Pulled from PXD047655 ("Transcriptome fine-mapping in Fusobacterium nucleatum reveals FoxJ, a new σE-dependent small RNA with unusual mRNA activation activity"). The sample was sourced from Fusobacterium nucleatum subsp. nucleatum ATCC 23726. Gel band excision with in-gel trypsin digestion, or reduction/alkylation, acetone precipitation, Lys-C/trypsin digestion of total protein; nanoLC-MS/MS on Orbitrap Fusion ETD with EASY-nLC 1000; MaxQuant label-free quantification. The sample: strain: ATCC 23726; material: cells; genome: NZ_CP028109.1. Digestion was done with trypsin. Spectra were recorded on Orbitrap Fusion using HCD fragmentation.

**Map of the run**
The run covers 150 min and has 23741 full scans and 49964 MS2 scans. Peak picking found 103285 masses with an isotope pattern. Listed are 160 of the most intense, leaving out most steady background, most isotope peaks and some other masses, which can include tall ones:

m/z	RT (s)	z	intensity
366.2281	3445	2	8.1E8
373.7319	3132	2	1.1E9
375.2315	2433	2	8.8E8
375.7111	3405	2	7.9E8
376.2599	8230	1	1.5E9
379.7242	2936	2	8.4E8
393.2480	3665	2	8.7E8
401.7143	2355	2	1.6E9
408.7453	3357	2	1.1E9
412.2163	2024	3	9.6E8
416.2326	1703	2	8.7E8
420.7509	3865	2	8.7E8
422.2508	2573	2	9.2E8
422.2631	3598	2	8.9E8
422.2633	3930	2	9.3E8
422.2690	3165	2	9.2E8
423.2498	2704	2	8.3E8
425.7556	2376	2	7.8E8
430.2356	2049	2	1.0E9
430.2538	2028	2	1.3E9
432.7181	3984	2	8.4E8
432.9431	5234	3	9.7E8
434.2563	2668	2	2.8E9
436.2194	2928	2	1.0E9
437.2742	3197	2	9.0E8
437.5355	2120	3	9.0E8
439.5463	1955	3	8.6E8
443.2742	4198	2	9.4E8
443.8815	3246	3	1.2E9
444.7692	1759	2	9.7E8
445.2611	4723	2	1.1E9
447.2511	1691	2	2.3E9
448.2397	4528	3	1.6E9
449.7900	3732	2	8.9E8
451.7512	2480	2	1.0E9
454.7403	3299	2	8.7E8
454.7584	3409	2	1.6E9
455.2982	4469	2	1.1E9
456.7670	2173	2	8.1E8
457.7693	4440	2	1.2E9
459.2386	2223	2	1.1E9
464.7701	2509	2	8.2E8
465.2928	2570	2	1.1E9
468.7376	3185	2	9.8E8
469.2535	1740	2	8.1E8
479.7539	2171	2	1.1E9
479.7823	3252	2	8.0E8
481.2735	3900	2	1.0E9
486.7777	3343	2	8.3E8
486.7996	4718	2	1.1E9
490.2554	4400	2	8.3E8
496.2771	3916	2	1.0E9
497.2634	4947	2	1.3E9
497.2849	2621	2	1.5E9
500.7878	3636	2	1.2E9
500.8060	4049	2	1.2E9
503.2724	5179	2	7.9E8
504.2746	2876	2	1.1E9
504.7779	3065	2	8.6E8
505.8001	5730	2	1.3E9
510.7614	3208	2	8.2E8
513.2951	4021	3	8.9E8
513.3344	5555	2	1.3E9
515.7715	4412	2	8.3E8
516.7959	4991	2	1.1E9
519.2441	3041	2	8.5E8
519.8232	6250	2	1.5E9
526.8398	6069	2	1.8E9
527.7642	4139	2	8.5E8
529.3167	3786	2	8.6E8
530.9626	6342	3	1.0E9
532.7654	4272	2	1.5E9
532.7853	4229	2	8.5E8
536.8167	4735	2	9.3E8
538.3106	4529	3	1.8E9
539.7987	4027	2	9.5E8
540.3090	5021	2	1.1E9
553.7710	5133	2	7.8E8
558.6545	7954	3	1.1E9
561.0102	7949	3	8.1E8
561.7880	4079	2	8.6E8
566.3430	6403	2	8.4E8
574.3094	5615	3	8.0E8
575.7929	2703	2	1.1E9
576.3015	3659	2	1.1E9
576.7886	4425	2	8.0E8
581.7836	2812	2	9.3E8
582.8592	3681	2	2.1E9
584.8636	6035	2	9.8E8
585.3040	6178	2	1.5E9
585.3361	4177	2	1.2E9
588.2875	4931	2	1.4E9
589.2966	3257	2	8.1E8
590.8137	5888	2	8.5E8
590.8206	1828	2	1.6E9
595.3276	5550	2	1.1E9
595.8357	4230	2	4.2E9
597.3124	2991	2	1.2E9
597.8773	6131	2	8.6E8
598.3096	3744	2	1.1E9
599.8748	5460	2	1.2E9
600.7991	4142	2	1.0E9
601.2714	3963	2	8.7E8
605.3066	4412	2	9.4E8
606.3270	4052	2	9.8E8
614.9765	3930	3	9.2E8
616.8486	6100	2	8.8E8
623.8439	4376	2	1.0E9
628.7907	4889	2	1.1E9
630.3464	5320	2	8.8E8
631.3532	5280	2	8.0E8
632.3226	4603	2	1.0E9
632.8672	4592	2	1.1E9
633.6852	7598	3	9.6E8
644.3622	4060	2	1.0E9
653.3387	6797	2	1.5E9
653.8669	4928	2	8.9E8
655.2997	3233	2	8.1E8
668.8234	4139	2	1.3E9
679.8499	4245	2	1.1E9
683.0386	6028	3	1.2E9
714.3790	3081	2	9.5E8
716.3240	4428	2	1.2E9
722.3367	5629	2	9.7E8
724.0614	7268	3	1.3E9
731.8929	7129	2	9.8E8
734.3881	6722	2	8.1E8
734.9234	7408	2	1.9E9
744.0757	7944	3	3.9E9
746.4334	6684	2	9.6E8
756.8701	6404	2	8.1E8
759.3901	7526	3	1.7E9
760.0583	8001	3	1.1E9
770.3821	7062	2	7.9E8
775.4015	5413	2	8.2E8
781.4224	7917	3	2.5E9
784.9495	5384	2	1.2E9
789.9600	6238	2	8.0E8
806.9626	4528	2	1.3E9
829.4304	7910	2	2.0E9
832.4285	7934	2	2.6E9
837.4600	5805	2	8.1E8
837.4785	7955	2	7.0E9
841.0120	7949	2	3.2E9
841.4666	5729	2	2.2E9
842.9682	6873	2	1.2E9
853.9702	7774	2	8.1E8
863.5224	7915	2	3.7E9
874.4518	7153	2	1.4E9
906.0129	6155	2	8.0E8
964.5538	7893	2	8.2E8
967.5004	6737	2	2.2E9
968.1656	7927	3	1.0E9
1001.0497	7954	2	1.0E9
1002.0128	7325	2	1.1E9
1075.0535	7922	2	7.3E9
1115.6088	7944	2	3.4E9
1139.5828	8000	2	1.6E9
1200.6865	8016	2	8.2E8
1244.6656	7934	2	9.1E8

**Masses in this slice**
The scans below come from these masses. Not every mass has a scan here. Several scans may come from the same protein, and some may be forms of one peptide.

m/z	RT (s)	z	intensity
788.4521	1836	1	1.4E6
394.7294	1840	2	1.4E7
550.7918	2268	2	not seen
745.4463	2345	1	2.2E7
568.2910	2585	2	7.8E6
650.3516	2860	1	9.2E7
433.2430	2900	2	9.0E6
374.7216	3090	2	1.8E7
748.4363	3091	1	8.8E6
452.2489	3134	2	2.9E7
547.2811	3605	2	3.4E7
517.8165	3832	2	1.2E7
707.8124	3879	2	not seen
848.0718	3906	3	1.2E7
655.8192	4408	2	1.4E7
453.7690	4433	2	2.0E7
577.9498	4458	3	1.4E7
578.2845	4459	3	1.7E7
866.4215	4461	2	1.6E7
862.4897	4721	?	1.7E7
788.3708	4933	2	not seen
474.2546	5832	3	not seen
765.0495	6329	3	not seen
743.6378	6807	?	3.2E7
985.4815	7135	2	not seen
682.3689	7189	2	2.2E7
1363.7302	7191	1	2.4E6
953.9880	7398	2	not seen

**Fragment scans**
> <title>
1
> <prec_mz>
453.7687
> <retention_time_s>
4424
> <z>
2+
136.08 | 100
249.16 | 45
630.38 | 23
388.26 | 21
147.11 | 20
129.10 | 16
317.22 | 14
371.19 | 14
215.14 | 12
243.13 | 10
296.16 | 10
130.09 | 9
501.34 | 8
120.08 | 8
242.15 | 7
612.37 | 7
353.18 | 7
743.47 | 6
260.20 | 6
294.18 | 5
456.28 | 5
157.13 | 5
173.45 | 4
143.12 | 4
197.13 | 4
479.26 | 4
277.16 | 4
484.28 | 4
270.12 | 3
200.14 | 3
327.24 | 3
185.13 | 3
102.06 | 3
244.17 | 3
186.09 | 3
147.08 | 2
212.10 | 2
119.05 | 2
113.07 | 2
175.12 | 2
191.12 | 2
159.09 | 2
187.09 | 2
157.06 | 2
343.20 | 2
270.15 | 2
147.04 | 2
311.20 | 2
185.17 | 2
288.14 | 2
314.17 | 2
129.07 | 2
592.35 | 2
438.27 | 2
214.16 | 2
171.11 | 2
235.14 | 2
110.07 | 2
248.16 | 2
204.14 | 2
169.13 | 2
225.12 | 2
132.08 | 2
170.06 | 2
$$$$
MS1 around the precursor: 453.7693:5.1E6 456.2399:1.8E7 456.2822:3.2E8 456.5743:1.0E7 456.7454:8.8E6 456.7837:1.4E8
Matched peaks:
m/z 102.06: immonium E
m/z 129.07: int(AG)
m/z 129.10: y1-H2O
m/z 130.09: y1-NH3
m/z 136.08: immonium Y
m/z 143.12: int(GI-CO)
m/z 147.11: y1
m/z 157.13: int(IA-CO)
m/z 171.11: int(GI)
m/z 185.13: int(IA)
m/z 215.14: int(IE-CO)
m/z 225.12: int(IE-H2O)
m/z 242.15: int(IAG)
m/z 243.13: int(IE)
m/z 249.16: a2
m/z 260.20: y2
m/z 277.16: b2
m/z 296.16: int(EIA-H2O)
m/z 314.17: int(EIA)
m/z 317.22: y3
m/z 371.19: int(EIAG)
m/z 388.26: y4
m/z 501.34: y5
m/z 612.37: y6-H2O
m/z 630.38: y6
m/z 743.47: y7
Interpretation: YIEIAGIK
Confidence: 0.99
Runners-up: none

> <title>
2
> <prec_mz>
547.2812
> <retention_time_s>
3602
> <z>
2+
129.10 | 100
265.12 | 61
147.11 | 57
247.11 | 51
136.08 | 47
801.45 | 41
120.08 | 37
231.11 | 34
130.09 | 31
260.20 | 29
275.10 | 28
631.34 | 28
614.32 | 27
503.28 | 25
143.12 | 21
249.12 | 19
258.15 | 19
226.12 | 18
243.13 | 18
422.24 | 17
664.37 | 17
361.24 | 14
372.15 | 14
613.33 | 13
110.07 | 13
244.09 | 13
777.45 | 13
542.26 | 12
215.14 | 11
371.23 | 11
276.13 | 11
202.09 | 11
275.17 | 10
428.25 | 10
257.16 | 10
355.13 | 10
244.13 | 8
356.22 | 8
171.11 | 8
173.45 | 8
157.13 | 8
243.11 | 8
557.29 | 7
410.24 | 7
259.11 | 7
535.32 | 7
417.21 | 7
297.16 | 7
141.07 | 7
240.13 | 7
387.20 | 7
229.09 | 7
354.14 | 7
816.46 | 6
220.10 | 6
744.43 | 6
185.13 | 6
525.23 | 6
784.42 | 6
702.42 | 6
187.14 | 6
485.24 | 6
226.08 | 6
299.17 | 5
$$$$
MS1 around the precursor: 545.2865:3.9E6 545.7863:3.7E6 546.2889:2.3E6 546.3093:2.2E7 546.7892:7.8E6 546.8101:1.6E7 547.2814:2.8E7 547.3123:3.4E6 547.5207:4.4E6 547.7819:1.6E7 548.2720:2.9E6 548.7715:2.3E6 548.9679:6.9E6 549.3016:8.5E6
Matched peaks:
m/z 129.10: y1-H2O
m/z 130.09: y1-NH3
m/z 136.08: immonium Y
m/z 147.11: y1
m/z 260.20: y2
m/z 265.12: a2
m/z 275.10: b2-H2O
m/z 299.17: int(GLQ)
m/z 354.14: int(QNE-H2O)
m/z 371.23: y3-H2O
m/z 372.15: int(QNE)
m/z 485.24: int(LQNE)
m/z 503.28: y4
m/z 613.33: y5-H2O
m/z 614.32: y5-NH3
m/z 631.34: y5
m/z 744.43: y6
m/z 784.42: y7-NH3
m/z 801.45: y7
Interpretation: EYGLQNEIK
Confidence: 0.99
Runners-up: none
Probably mixed in: ADKIEIFQK, 2+, precursor 546.31. Ions: y2 275.17, y3 422.24, b4 428.25, y4 535.32, b5 557.29, y5 664.37, y6 777.45

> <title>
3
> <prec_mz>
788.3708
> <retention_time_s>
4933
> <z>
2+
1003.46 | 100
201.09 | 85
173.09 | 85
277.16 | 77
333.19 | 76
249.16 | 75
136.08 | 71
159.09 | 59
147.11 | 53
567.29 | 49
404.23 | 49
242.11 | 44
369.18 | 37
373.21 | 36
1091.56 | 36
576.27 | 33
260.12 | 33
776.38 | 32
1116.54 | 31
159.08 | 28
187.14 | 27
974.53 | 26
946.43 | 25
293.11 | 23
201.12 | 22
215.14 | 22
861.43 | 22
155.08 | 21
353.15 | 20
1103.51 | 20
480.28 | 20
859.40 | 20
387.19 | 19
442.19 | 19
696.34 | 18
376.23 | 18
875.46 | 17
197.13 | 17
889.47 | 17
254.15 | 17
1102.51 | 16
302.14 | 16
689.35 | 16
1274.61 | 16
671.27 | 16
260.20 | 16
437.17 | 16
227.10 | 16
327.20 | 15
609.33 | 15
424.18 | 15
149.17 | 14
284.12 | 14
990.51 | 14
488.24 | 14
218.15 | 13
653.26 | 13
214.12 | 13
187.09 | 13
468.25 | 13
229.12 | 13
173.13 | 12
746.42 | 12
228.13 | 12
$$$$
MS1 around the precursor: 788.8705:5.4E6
Matched peaks:
m/z 136.08: immonium Y
m/z 147.11: y1
m/z 159.08: int(TG)
m/z 159.09: immonium W
m/z 173.09: a2
m/z 201.09: b2
m/z 242.11: int(TGT-H2O)
m/z 260.12: int(TGT)
m/z 284.12: b3-H2O
m/z 293.11: int(YE)
m/z 302.14: b3
m/z 333.19: y2
m/z 373.21: int(TGTL)
m/z 404.23: y3
m/z 437.17: int(GSYE)
m/z 442.19: b5-H2O
m/z 567.29: y4
m/z 696.34: y5
m/z 859.40: y6
m/z 946.43: y7
m/z 1003.46: y8
m/z 1116.54: y9
m/z 1274.61: y11
Interpretation: AETGTLGSYEYAWK
Confidence: 0.99
Runners-up: none
Probably mixed in: ITDTGIVEAATLSQR, 2+, precursor 787.92. Ions: b2 215.14, b5 488.24, y7 746.42, y8 875.46, y9 974.53

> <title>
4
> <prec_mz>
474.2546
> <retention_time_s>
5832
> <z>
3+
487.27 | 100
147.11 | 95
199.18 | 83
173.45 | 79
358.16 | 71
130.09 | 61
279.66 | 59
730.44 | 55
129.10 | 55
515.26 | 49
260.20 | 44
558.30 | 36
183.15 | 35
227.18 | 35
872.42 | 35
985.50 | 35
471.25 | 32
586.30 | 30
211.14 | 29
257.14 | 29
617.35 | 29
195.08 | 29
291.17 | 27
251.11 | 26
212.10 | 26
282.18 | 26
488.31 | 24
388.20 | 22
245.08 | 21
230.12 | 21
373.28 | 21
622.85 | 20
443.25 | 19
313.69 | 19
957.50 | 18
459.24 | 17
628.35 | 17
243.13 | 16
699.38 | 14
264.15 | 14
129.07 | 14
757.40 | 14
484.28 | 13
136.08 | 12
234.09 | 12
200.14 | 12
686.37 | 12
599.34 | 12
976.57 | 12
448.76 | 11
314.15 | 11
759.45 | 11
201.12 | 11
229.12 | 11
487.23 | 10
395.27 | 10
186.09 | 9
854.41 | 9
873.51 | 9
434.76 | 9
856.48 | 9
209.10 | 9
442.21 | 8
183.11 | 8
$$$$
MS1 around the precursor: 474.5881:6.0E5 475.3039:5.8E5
Matched peaks:
m/z 129.07: b1
m/z 129.10: y1-H2O
m/z 130.09: y1-NH3
m/z 147.11: y1
m/z 186.09: b2
m/z 260.20: y2
m/z 358.16: int(LED)
m/z 373.28: y3
m/z 471.25: int(LEDL)
m/z 488.31: y4
m/z 599.34: y5-H2O
m/z 617.35: y5
m/z 730.44: y6
m/z 976.57: y8
Interpretation: [+57.0215]-AGQMFVLEDLIK
Confidence: 0.80
Runners-up: none

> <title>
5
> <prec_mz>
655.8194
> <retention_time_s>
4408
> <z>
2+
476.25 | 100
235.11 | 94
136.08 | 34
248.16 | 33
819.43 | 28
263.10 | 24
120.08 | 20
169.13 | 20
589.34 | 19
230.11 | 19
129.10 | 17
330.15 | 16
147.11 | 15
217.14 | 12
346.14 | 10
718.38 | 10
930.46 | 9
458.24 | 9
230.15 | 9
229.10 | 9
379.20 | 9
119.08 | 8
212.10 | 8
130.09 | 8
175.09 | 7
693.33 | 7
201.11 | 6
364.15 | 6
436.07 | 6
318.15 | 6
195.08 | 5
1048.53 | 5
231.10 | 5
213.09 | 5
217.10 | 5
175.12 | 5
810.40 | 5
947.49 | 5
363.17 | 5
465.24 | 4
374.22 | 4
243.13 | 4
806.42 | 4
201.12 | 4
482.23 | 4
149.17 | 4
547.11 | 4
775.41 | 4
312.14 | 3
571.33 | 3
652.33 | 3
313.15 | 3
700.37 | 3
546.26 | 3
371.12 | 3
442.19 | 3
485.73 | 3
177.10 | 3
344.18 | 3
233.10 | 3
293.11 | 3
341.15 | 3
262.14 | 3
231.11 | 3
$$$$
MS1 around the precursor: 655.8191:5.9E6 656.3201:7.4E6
Matched peaks:
m/z 120.08: immonium F
m/z 129.10: y1-H2O
m/z 130.09: y1-NH3
m/z 147.11: y1
m/z 201.11: int(PM-CO)
m/z 212.10: int(TQ-H2O)
m/z 213.09: int(TE-H2O)
m/z 229.10: int(PM)
m/z 230.11: int(TQ)
m/z 230.15: y2-H2O
m/z 231.10: int(TE)
m/z 233.10: int(MT)
m/z 235.11: a2
m/z 243.13: int(EL)
m/z 248.16: y2
m/z 263.10: b2
m/z 312.14: int(PMT-H2O)
m/z 330.15: int(PMT)
m/z 344.18: int(TEL)
m/z 346.14: b3-H2O
m/z 364.15: b3
m/z 379.20: y3
m/z 458.24: y4-H2O
m/z 465.24: y8-H2O++
m/z 476.25: y4
m/z 571.33: y5-H2O
m/z 589.34: y5
m/z 700.37: y6-H2O
m/z 718.38: y6
m/z 819.43: y7
m/z 930.46: y8-NH3
m/z 947.49: y8
m/z 1048.53: y9
Interpretation: DFTQTELPMTK
Confidence: 0.99
Runners-up: none
Probably mixed in: EDMQLFGDAQR, 2+, precursor 655.30. Ions: y1 175.12, y3 374.22, y5 546.26, y6 693.33, y7 806.42

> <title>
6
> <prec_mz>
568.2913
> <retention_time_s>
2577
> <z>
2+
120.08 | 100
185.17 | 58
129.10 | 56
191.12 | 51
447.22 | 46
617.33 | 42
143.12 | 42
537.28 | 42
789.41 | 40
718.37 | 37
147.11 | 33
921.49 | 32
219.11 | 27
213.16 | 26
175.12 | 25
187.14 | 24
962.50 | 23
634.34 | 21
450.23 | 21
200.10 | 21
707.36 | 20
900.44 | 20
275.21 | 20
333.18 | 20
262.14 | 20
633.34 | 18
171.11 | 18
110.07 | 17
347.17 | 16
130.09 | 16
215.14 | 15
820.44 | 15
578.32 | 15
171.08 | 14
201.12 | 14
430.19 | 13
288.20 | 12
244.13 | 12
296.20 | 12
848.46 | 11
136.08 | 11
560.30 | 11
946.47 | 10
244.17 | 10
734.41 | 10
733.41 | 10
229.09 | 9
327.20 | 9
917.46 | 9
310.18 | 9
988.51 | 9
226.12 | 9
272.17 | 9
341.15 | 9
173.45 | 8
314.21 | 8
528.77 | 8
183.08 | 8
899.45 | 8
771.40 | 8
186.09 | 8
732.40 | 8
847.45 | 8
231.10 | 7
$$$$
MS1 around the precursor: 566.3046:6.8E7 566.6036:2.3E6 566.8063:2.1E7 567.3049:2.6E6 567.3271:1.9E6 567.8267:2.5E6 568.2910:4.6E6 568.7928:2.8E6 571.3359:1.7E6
Matched peaks:
m/z 120.08: immonium F
m/z 129.10: y1-H2O
m/z 130.09: y1-NH3
m/z 143.12: int(GI-CO)
m/z 147.11: y1
m/z 171.11: int(GI)
m/z 186.09: int(NA)
m/z 191.12: a2
m/z 200.10: int(AQ)
m/z 219.11: b2
m/z 244.13: y2-H2O
m/z 262.14: y2
m/z 333.18: y3
m/z 347.17: b3
m/z 430.19: y4-NH3
m/z 447.22: y4
m/z 450.23: y9-H2O++
m/z 560.30: y5
m/z 617.33: y6
m/z 718.37: y7
m/z 771.40: y8-H2O
m/z 789.41: y8
m/z 900.44: y9-NH3
m/z 917.46: y9
m/z 988.51: y10
Interpretation: FAQATGINADK
Confidence: 0.99
Runners-up: none
Probably mixed in: VLTLETSDKK, 2+, precursor 567.33. Ions: b2 213.16, y2 275.21, b3 314.21, y5 578.32, y6 707.36, y7 820.44, y8 921.49

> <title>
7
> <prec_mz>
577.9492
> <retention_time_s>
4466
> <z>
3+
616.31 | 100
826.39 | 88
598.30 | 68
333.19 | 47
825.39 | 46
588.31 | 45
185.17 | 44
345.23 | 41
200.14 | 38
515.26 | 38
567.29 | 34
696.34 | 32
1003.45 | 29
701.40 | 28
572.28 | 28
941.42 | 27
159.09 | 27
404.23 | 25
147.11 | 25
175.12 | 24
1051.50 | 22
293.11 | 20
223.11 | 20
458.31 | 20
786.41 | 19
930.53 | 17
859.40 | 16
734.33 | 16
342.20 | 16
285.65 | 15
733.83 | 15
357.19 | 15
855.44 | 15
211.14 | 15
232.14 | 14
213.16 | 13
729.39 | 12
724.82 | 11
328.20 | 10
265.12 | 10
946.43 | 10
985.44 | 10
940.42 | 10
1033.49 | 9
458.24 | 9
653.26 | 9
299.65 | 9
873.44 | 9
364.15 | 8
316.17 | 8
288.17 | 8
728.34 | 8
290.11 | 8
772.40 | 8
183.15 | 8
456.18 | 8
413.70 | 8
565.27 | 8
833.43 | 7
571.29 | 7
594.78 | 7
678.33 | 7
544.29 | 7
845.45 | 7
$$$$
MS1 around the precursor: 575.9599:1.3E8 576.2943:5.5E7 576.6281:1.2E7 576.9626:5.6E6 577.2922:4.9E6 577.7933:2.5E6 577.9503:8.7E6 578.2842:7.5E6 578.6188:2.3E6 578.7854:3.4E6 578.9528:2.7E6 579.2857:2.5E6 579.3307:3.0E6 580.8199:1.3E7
Relative to scan 3, the neutral mass is about 156.10 Da heavier. The peaks in common include that scan's y1, y2, y3, y4, y5, y6, y7 and y8. Shifted by that mass: that scan's b2 to 357.19 (b3 here), b3 to 458.24 (b4 here).
Matched peaks:
m/z 147.11: y1
m/z 159.09: immonium W
m/z 265.12: int(YE-CO)
m/z 293.11: int(YE)
m/z 299.65: b6-H2O++
m/z 316.17: y2-NH3
m/z 333.19: y2
m/z 357.19: b3
m/z 364.15: int(EYA)
m/z 404.23: y3
m/z 456.18: int(YEY)
m/z 458.24: b4
m/z 515.26: b5
m/z 567.29: y4
m/z 572.28: p-NH3+++
m/z 588.31: a6
m/z 598.30: b6-H2O
m/z 616.31: b6
m/z 678.33: y5-H2O
m/z 696.34: y5
m/z 701.40: a7
m/z 729.39: b7
m/z 786.41: b8
m/z 845.45: a9
m/z 855.44: b9-H2O
m/z 859.40: y6
m/z 873.44: b9
m/z 946.43: y7
m/z 985.44: y8-H2O
m/z 1003.45: y8
Interpretation: RAETGTLGSYEYAWK
Confidence: 0.99
Runners-up: none

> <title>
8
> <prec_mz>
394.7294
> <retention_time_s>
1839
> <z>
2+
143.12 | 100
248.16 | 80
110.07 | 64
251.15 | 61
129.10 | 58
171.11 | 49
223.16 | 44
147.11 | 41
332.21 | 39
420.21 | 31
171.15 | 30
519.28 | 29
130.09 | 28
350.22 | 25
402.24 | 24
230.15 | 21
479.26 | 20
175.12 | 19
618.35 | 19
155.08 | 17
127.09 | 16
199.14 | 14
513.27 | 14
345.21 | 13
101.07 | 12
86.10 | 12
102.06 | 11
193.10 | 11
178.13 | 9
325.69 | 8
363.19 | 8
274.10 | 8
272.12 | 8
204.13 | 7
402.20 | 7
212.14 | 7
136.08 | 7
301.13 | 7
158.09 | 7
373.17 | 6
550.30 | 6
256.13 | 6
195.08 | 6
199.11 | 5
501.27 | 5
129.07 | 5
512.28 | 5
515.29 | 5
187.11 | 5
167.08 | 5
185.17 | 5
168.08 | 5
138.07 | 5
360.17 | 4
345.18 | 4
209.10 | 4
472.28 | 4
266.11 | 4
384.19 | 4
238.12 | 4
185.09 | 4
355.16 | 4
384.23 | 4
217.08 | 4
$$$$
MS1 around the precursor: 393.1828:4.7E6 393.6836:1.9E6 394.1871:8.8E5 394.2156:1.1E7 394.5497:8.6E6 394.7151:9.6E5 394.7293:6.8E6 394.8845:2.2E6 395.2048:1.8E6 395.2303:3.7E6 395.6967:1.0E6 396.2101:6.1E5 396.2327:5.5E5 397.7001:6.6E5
Matched peaks:
m/z 129.10: y1-H2O
m/z 130.09: y1-NH3
m/z 143.12: a2
m/z 147.11: y1
m/z 171.11: b2
m/z 230.15: y2-H2O
m/z 248.16: y2
m/z 272.12: int(VGD)
m/z 274.10: int(GDT)
m/z 345.18: y3-H2O
m/z 363.19: y3
m/z 373.17: int(VGDT)
m/z 402.20: y4-H2O
m/z 420.21: y4
m/z 501.27: y5-H2O
m/z 519.28: y5
m/z 618.35: y6
Interpretation: AVVVGDTK
Confidence: 0.99
Runners-up: none

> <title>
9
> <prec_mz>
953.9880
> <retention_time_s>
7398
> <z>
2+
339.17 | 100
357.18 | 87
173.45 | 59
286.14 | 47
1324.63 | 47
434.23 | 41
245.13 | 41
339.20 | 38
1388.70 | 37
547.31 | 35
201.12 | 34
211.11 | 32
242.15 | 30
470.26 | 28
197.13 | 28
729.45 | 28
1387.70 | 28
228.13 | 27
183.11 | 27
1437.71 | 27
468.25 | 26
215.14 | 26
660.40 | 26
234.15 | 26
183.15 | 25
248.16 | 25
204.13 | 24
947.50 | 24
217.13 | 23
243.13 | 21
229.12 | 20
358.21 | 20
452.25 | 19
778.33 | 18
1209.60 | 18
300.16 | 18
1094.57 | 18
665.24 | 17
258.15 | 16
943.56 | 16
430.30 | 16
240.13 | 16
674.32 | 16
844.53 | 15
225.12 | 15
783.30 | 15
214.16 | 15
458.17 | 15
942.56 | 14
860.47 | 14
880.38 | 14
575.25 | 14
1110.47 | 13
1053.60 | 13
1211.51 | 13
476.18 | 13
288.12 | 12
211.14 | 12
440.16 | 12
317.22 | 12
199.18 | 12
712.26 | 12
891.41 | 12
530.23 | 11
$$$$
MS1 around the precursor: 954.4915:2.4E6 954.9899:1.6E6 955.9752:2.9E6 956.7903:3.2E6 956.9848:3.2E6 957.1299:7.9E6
Matched peaks:
m/z 201.12: a2
m/z 211.11: b2-H2O
m/z 229.12: b2
m/z 248.16: y2
m/z 288.12: int(SAE)
m/z 300.16: int(LGE)
m/z 339.17: b3-H2O
m/z 357.18: b3
m/z 434.23: y4
m/z 452.25: b4-H2O
m/z 470.26: b4
m/z 547.31: y5
m/z 660.40: y6
m/z 860.47: y8
m/z 947.50: y9
m/z 1094.57: y10
m/z 1209.60: y11
m/z 1324.63: y12
m/z 1437.71: y13
Interpretation: EVQLIDDFSAELLGETK
Confidence: 0.99
Runners-up: none

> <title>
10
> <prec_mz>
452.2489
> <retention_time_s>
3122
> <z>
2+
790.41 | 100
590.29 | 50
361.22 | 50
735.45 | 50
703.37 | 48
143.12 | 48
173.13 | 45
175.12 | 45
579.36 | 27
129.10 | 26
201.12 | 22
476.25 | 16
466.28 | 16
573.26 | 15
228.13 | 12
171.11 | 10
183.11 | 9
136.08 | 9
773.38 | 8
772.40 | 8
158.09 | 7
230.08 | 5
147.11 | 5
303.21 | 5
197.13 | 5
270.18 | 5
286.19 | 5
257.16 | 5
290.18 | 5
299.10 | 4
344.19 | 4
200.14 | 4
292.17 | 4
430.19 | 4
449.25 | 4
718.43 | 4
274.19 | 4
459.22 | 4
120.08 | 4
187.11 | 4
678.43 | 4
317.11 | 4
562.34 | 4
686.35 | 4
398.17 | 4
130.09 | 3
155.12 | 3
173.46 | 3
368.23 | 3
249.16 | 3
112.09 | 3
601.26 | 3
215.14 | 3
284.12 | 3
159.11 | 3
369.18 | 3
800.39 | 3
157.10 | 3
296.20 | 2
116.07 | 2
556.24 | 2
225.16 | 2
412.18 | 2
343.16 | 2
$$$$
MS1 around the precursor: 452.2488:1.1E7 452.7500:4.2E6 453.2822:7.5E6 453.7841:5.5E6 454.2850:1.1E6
Matched peaks:
m/z 112.09: immonium R-NH3
m/z 158.09: y1-NH3
m/z 159.11: int(SV-CO)
m/z 173.13: a2
m/z 175.12: y1
m/z 183.11: b2-H2O
m/z 187.11: int(SV)
m/z 200.14: int(LN-CO)
m/z 201.12: b2
m/z 228.13: int(LN)
m/z 230.08: int(ND)
m/z 257.16: y2-NH3
m/z 274.19: y2
m/z 296.20: b3-H2O
m/z 299.10: int(NDS-H2O)
m/z 317.11: int(NDS)
m/z 343.16: int(LND)
m/z 344.19: y3-NH3
m/z 361.22: y3
m/z 430.19: int(SLND)
m/z 459.22: y4-NH3
m/z 476.25: y4
m/z 573.26: y5-NH3
m/z 590.29: y5
m/z 686.35: y6-NH3
m/z 703.37: y6
m/z 772.40: y7-H2O
m/z 773.38: y7-NH3
m/z 790.41: y7
Interpretation: ISLNDSVR
Confidence: 0.99
Runners-up: none

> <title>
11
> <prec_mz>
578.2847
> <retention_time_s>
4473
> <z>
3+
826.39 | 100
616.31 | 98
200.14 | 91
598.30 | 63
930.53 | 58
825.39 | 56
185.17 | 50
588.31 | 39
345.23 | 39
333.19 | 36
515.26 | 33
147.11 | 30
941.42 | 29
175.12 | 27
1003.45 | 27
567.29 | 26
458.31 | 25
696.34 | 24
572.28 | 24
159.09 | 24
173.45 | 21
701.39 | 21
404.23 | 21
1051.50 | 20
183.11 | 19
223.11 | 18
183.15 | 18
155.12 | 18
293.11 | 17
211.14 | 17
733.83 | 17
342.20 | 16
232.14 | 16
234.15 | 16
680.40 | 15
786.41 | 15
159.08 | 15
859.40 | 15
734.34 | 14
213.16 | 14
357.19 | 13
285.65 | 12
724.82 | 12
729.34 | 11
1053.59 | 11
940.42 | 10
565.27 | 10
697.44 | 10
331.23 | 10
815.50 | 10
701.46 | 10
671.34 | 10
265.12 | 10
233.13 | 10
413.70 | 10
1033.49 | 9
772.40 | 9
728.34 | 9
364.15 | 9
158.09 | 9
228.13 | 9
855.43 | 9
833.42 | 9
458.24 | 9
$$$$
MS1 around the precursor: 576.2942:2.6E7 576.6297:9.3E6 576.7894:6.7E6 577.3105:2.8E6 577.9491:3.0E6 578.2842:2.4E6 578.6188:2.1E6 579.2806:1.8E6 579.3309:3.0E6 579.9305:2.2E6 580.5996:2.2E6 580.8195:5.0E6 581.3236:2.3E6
Matched peaks:
m/z 147.11: y1
m/z 159.09: immonium W
m/z 333.19: y2
m/z 357.19: b3
m/z 364.15: int(EYA)
m/z 404.23: y3
m/z 458.24: b4
m/z 515.26: b5
m/z 567.29: y4
m/z 572.28: p-NH3+++
m/z 588.31: a6
m/z 598.30: b6-H2O
m/z 616.31: b6
m/z 696.34: y5
m/z 786.41: b8
m/z 855.43: b9-H2O
m/z 859.40: y6
m/z 1003.45: y8
Interpretation: RAETGTLGSYEYAWK selected as M+1
Confidence: 0.99
Runners-up: none

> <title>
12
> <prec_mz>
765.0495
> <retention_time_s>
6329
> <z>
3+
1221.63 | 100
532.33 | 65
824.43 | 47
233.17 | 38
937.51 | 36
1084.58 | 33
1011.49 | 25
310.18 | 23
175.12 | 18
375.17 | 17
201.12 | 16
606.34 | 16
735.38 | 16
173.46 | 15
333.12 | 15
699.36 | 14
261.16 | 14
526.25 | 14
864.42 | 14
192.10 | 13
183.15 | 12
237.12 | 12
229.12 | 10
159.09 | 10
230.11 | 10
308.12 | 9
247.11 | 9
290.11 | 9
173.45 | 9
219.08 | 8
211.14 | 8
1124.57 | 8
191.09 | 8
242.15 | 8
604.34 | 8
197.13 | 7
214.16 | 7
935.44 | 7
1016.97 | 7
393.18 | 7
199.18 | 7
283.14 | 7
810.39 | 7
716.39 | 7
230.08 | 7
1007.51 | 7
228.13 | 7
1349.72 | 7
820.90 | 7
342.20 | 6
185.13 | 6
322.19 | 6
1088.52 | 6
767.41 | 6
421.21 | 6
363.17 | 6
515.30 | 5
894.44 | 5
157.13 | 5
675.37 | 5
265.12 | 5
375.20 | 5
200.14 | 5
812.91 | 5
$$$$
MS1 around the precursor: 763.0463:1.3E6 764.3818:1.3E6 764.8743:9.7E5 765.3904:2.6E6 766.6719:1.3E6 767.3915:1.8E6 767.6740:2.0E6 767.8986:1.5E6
Matched peaks:
m/z 175.12: y1
m/z 237.12: a2
m/z 247.11: b2-H2O
m/z 265.12: b2
m/z 290.11: int(YSG-H2O)
m/z 308.12: int(YSG)
m/z 322.19: y2
m/z 375.17: b3-H2O
m/z 375.20: int(NIF)
m/z 393.18: b3
m/z 421.21: int(LYSG)
m/z 606.34: y5
m/z 675.37: y11++
m/z 735.38: y6
m/z 812.91: y14++
m/z 864.42: y7
m/z 894.44: y15++
m/z 1011.49: y8
m/z 1124.57: y9
m/z 1221.63: y10
m/z 1349.72: y11
Interpretation: YTQLYSGMKPIFEEGNIFR
Confidence: 0.99
Runners-up: none
Probably mixed in: SMNLFLGYTVAASR, 2+, precursor 765.39. Ions: b2 219.08, b3 333.12, y6 604.34, y7 767.41, y8 824.43, y9 937.51, y10 1084.58

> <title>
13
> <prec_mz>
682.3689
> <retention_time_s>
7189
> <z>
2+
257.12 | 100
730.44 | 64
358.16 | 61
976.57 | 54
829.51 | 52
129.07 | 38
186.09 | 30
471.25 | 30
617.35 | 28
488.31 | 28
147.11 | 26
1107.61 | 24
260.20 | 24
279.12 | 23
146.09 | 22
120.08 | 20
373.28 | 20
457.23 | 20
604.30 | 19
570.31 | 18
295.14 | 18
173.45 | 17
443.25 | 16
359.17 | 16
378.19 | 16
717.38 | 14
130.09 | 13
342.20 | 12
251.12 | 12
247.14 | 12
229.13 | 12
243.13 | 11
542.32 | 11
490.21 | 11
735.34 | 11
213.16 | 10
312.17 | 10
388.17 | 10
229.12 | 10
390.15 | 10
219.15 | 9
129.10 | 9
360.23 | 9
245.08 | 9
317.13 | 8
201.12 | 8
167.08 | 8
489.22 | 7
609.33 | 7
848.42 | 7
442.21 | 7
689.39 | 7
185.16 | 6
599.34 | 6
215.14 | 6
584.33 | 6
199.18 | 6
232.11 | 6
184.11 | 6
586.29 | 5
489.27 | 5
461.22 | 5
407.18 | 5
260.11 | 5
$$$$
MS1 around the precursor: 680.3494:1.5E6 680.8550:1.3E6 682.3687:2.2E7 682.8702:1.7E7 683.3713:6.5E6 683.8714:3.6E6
Matched peaks:
m/z 120.08: immonium F
m/z 129.07: b2
m/z 129.10: y1-H2O
m/z 130.09: y1-NH3
m/z 147.11: y1
m/z 185.16: int(VL-CO)
m/z 186.09: int(GQ)
m/z 201.12: int(DL-CO)
m/z 213.16: int(VL)
m/z 215.14: int(LE-CO)
m/z 219.15: int(FV-CO)
m/z 229.12: int(DL)
m/z 229.13: a3
m/z 232.11: int(QM-CO)
m/z 243.13: int(LE)
m/z 245.08: int(ED)
m/z 247.14: int(FV)
m/z 251.12: int(MF-CO)
m/z 257.12: b3
m/z 260.11: int(QM)
m/z 260.20: y2
m/z 279.12: int(MF)
m/z 317.13: int(GQM)
m/z 342.20: int(VLE)
m/z 358.16: int(LED)
m/z 360.23: int(FVL)
m/z 373.28: y3
m/z 378.19: int(MFV)
m/z 388.17: b4
m/z 407.18: int(QMF)
m/z 457.23: int(VLED)
m/z 471.25: int(LEDL)
m/z 488.31: y4
m/z 489.27: int(FVLE)
m/z 599.34: y5-H2O
m/z 609.33: y10-H2O++
m/z 617.35: y5
m/z 730.44: y6
m/z 829.51: y7
m/z 976.57: y8
m/z 1107.61: y9
Interpretation: AGQMFVLEDLIK
Confidence: 0.99
Runners-up: none

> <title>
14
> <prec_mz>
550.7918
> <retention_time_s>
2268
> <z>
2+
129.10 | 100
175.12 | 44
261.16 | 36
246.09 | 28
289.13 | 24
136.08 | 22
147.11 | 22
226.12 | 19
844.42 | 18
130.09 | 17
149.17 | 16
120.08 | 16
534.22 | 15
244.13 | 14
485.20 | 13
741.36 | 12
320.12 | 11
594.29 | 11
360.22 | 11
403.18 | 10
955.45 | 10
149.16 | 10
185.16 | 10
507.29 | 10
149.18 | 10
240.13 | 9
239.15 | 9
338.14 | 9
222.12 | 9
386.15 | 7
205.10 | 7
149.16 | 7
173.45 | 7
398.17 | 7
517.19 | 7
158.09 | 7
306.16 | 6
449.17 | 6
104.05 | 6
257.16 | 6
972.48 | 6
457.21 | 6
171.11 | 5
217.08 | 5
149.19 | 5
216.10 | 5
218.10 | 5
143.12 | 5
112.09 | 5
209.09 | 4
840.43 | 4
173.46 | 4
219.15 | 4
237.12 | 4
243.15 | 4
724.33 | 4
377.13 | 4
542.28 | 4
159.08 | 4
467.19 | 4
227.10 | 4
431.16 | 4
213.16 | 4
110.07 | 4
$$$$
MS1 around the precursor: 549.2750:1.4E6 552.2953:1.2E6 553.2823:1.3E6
Matched peaks:
m/z 120.08: immonium F
m/z 129.10: y1-H2O
m/z 130.09: y1-NH3
m/z 136.08: immonium Y
m/z 147.11: y1
m/z 239.15: b2-H2O
m/z 240.13: b2-NH3
m/z 243.15: y2-H2O
m/z 244.13: y2-NH3
m/z 257.16: b2
m/z 261.16: y2
m/z 289.13: b5-NH3++
m/z 320.12: int(SSY-H2O)
m/z 338.14: int(SSY)
m/z 360.22: y3
m/z 398.17: int(SYF)
m/z 485.20: int(SSYF)
m/z 507.29: y4
m/z 542.28: p-NH3++
m/z 594.29: b5
m/z 724.33: b6-NH3
m/z 741.36: b6
m/z 840.43: b7
m/z 844.42: y7
m/z 955.45: y8-NH3
m/z 972.48: y8
Interpretation: KQSSYFVNK
Confidence: 0.99
Runners-up: none

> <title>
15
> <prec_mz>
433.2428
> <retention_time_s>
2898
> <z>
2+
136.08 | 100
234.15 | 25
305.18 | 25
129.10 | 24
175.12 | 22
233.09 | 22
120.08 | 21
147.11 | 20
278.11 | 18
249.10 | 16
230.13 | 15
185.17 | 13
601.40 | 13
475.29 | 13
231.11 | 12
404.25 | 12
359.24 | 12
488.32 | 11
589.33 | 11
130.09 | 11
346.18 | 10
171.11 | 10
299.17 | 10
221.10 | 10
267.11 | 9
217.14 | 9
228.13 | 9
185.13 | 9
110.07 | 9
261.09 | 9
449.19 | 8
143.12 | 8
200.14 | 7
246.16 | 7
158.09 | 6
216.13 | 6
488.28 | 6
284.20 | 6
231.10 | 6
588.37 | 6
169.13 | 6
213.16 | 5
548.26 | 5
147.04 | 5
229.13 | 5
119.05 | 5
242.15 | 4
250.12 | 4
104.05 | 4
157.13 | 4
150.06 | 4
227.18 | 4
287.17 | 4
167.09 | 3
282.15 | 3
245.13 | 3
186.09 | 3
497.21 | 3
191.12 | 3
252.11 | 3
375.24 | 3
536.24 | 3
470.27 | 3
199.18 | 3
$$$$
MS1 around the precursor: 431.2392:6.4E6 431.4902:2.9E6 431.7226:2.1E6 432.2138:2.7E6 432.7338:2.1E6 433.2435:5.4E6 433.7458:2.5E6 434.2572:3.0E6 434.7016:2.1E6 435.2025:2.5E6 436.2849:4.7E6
Matched peaks:
m/z 129.10: y1-H2O
m/z 130.09: y1-NH3
m/z 136.08: immonium Y
m/z 147.11: y1
m/z 216.13: y2-H2O
m/z 234.15: y2
m/z 242.15: int(AVA)
m/z 250.12: a2
m/z 261.09: b2-NH3
m/z 278.11: b2
m/z 284.20: int(IAV)
m/z 287.17: y3-H2O
m/z 299.17: int(NIA)
m/z 305.18: y3
m/z 404.25: y4
m/z 475.29: y5
m/z 588.37: y6
Interpretation: YNIAVASK
Confidence: 0.99
Runners-up: none

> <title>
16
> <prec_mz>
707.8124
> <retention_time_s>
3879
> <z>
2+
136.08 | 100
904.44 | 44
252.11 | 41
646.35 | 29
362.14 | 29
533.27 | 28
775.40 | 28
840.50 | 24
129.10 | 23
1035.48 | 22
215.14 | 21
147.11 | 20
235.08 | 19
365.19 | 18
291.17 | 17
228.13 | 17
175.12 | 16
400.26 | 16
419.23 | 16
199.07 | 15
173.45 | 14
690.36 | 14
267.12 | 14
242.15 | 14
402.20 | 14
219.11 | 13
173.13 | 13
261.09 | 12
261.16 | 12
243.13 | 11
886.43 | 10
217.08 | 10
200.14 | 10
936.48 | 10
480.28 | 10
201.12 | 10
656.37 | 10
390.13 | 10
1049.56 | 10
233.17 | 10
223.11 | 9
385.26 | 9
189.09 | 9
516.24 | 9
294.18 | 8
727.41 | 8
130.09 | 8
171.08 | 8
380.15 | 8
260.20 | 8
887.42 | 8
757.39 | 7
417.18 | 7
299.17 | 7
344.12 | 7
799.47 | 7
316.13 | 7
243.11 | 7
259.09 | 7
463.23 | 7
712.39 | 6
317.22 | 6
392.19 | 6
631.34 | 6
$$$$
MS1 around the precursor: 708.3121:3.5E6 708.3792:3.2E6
Matched peaks:
m/z 129.10: y1-H2O
m/z 130.09: y1-NH3
m/z 136.08: immonium Y
m/z 147.11: y1
m/z 189.09: a2
m/z 199.07: b2-H2O
m/z 200.14: int(LN-CO)
m/z 215.14: int(EL-CO)
m/z 217.08: b2
m/z 228.13: int(LN)
m/z 243.11: int(NQ)
m/z 243.13: int(EL)
m/z 259.09: int(EE)
m/z 261.09: int(ME)
m/z 291.17: y3
m/z 362.14: b3-H2O
m/z 380.15: b3
m/z 390.13: int(MEE)
m/z 402.20: y4-NH3
m/z 419.23: y4
m/z 516.24: y5-NH3
m/z 533.27: y5
m/z 646.35: y6
m/z 757.39: y7-H2O
m/z 775.40: y7
m/z 886.43: y8-H2O
m/z 887.42: y8-NH3
m/z 904.44: y8
m/z 1035.48: y9
Interpretation: ESYMEELNQGSK
Confidence: 0.99
Runners-up: none

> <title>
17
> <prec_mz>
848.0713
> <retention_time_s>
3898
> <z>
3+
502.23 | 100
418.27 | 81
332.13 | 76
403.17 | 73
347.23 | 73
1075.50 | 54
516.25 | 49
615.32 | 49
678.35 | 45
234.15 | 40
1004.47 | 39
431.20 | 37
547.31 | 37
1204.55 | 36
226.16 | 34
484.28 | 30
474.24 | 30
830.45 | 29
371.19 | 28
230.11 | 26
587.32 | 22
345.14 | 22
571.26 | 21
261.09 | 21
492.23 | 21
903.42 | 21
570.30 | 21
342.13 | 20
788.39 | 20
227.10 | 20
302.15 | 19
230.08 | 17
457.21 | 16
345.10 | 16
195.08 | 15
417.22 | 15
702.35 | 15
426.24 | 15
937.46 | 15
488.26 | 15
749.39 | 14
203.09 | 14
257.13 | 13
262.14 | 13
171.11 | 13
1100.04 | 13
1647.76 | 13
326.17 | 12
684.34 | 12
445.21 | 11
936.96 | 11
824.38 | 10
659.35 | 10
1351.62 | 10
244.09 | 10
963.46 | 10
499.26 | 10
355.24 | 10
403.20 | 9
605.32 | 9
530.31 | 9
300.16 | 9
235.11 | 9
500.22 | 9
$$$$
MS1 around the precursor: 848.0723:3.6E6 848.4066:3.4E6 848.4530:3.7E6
Matched peaks:
m/z 230.11: b2
m/z 262.14: y2
m/z 345.14: b3
m/z 492.23: y4
m/z 605.32: y5
m/z 824.38: y14++
m/z 936.96: y16++
m/z 937.46: y16++ isotope
m/z 963.46: y8
m/z 1647.76: y14
Interpretation: TQDPEVPKPAMQQETQEITEDK
Confidence: 0.90
Runners-up: none
Probably mixed in: DNNFEATDEELNQR, 2+, precursor 847.87. Ions: b2 230.08, y3 417.22, y4 530.31, y5 659.35, y6 788.39, y7 903.42, y8 1004.47, y9 1075.50, y10 1204.55, y11 1351.62

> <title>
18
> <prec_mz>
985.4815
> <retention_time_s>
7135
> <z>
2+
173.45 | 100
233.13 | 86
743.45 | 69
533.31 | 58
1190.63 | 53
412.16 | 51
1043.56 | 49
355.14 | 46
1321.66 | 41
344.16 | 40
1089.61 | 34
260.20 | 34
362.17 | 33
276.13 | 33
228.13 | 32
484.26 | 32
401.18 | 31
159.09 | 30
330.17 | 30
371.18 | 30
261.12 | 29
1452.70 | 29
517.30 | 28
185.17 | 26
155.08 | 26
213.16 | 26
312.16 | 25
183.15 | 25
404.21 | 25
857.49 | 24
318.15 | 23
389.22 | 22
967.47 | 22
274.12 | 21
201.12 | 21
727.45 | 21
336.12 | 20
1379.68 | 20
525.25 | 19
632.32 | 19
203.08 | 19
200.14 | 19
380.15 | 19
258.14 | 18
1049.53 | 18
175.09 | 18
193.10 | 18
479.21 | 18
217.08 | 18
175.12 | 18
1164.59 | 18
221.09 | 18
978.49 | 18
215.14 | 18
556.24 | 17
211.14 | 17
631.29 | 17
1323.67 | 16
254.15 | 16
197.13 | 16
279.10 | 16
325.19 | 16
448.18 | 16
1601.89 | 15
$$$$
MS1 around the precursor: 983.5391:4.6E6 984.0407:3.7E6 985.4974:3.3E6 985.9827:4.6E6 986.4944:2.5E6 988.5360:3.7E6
Matched peaks:
m/z 254.15: b3
m/z 260.20: y2
m/z 318.15: int(GPY)
m/z 325.19: int(NPI)
m/z 344.16: int(PYT-H2O)
m/z 362.17: int(PYT)
m/z 371.18: int(PIC[+57.0215])
m/z 448.18: int(FGEN)
m/z 484.26: int(PIC[+57.0215]I)
m/z 533.31: y4
m/z 631.29: b6-H2O
m/z 743.45: y6
m/z 857.49: y7
m/z 1043.56: y9
m/z 1190.63: y10
m/z 1321.66: y11
m/z 1452.70: y12
Interpretation: VGPYTMMFGENPIC[+57.0215]IIK
Confidence: 0.99
Runners-up: none

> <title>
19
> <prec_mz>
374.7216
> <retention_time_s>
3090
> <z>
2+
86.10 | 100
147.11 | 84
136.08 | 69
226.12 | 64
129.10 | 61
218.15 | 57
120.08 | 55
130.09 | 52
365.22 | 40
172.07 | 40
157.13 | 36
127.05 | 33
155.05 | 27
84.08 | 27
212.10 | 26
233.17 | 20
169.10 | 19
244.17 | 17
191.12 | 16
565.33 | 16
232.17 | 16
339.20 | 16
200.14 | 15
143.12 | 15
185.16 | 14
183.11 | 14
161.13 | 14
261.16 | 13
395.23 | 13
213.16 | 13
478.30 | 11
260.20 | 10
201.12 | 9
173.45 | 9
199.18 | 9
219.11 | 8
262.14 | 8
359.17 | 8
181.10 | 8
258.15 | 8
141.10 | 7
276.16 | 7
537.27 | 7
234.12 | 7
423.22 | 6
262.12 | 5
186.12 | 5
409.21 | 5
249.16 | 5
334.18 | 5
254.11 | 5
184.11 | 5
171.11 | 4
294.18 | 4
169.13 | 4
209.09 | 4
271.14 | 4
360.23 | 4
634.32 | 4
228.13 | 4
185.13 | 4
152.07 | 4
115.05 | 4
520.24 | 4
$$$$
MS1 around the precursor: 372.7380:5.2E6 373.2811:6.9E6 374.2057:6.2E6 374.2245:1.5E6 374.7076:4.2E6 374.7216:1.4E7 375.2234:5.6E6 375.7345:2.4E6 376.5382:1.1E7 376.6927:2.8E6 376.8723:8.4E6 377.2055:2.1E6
Matched peaks:
m/z 84.08: immonium K-NH3
m/z 86.10: immonium L/I
m/z 120.08: immonium F
m/z 129.10: y1-H2O
m/z 130.09: y1-NH3
m/z 147.11: y1
m/z 155.05: b2-NH3
m/z 172.07: b2
m/z 185.16: int(VI-CO)
m/z 191.12: int(FA-CO)
m/z 200.14: y2-H2O
m/z 201.12: y2-NH3
m/z 213.16: int(VI)
m/z 218.15: y2
m/z 219.11: int(FA)
m/z 233.17: int(IF-CO)
m/z 254.11: b3-NH3
m/z 261.16: int(IF)
m/z 271.14: b3
m/z 360.23: int(VIF)
m/z 365.22: y3
m/z 478.30: y4
Interpretation: GNVIFAK
Confidence: 0.99
Runners-up: none

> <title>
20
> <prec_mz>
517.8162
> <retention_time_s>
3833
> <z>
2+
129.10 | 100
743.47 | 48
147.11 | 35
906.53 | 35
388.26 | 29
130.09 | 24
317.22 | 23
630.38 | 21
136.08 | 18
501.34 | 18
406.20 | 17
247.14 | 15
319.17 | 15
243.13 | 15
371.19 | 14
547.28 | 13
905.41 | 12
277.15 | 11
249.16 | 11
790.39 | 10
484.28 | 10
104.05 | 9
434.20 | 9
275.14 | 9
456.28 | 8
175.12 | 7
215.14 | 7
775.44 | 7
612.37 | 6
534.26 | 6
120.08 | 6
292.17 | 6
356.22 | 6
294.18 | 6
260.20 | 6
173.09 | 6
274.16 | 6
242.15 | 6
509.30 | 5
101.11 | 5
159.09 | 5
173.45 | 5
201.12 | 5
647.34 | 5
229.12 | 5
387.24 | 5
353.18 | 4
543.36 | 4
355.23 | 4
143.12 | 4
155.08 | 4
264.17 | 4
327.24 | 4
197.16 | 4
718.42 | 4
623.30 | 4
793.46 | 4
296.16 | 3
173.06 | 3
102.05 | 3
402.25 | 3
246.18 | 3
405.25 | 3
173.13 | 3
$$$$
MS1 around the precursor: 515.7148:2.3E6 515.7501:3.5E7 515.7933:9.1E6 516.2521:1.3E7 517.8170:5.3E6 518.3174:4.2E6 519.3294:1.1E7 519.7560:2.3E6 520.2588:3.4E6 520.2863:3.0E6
Against scan 1, the neutral mass is about 128.09 Da heavier. Recurring here: scan 1's y1, y2, y3, y4, y5, y6 and y7. Moved by the same mass: that scan's b2 to 405.25 (b3 here).
Matched peaks:
m/z 101.11: a1
m/z 102.05: immonium E
m/z 129.10: y1-H2O
m/z 130.09: y1-NH3
m/z 136.08: immonium Y
m/z 147.11: y1
m/z 215.14: int(IE-CO)
m/z 242.15: int(IAG)
m/z 243.13: int(IE)
m/z 249.16: int(YI-CO)
m/z 260.20: y2
m/z 264.17: a2
m/z 274.16: b2-H2O
m/z 275.14: b2-NH3
m/z 277.15: int(YI)
m/z 292.17: b2
m/z 317.22: y3
m/z 355.23: int(IAGI)
m/z 356.22: int(IEI)
m/z 371.19: int(EIAG)
m/z 387.24: b3-H2O
m/z 388.26: y4
m/z 405.25: b3
m/z 406.20: int(YIE)
m/z 501.34: y5
m/z 509.30: p-NH3++
m/z 612.37: y6-H2O
m/z 630.38: y6
m/z 743.47: y7
m/z 775.44: b7
m/z 906.53: y8
Interpretation: KYIEIAGIK
Confidence: 0.99
Runners-up: none
Probably mixed in: MDGWIDSGR, 2+, precursor 518.73. Ions: y1 175.12, y3 319.17, y4 434.20, y5 547.28, y7 790.39, y8 905.41

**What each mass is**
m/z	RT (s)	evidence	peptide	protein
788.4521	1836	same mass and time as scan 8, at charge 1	AVVVGDTK	dac
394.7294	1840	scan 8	AVVVGDTK	dac
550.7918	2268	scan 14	KQSSYFVNK	Divergent AAA domain protein (D5RC36)
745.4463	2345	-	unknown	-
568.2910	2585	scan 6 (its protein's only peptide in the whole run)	FAQATGINADK	Branched-chain amino acid ABC transporter, permease protein (D5RDK2) (rests on one peptide)
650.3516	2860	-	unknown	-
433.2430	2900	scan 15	YNIAVASK	dac
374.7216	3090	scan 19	GNVIFAK	dac
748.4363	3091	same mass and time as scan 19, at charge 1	GNVIFAK	dac
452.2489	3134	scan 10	ISLNDSVR	dac
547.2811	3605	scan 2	EYGLQNEIK	dac
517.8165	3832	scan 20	KYIEIAGIK	dac
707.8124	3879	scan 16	ESYMEELNQGSK	Sodium:neurotransmitter symporter family protein (D5RDF6)
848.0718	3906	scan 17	TQDPEVPKPAMQQETQEITEDK	dac
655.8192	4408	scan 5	DFTQTELPMTK	cbiT
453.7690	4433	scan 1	YIEIAGIK	dac
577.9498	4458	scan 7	RAETGTLGSYEYAWK	Sodium:neurotransmitter symporter family protein (D5RDF6)
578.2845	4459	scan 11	RAETGTLGSYEYAWK selected as M+1	Sodium:neurotransmitter symporter family protein (D5RDF6)
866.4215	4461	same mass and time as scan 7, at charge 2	RAETGTLGSYEYAWK	Sodium:neurotransmitter symporter family protein (D5RDF6)
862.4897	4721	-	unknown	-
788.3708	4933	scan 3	AETGTLGSYEYAWK	Sodium:neurotransmitter symporter family protein (D5RDF6)
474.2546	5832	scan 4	[+57.0215]-AGQMFVLEDLIK (uncertain)	dac, if the peptide is right
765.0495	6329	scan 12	YTQLYSGMKPIFEEGNIFR	Divergent AAA domain protein (D5RC36)
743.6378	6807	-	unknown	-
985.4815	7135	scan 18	VGPYTMMFGENPIC[+57.0215]IIK	cbiT
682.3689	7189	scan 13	AGQMFVLEDLIK	dac
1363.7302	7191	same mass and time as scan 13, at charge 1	AGQMFVLEDLIK	dac
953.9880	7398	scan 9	EVQLIDDFSAELLGETK	dac

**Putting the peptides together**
- Scans 1, 2, 8, 9, 10, 13, 15, 17, 19 and 20: 10 peptides of Serine-type D-Ala-D-Ala carboxypeptidase (dac, D5RE18). These scans cover residues 29-67, 170-184, 213-220, 237-248, 284-292, 328-336 and 372-379 of its 423 residues. Scan 4 may belong here too.
- Scans 3, 7, 11 and 16: 3 peptides of Sodium:neurotransmitter symporter family protein (HMPREF0397_1241, D5RDF6). These scans cover residues 68-82 and 394-405 of its 438 residues.
- Scans 5 and 18: 2 peptides of Precorrin-6Y C5,15-methyltransferase (Decarboxylating), CbiT subunit (cbiT, D5RA06). These scans cover residues 7-17 and 167-183 of its 189 residues.
- Scans 12 and 14: 2 peptides of Divergent AAA domain protein (HMPREF0397_0771, D5RC36). These scans cover residues 142-150 and 365-383 of its 477 residues.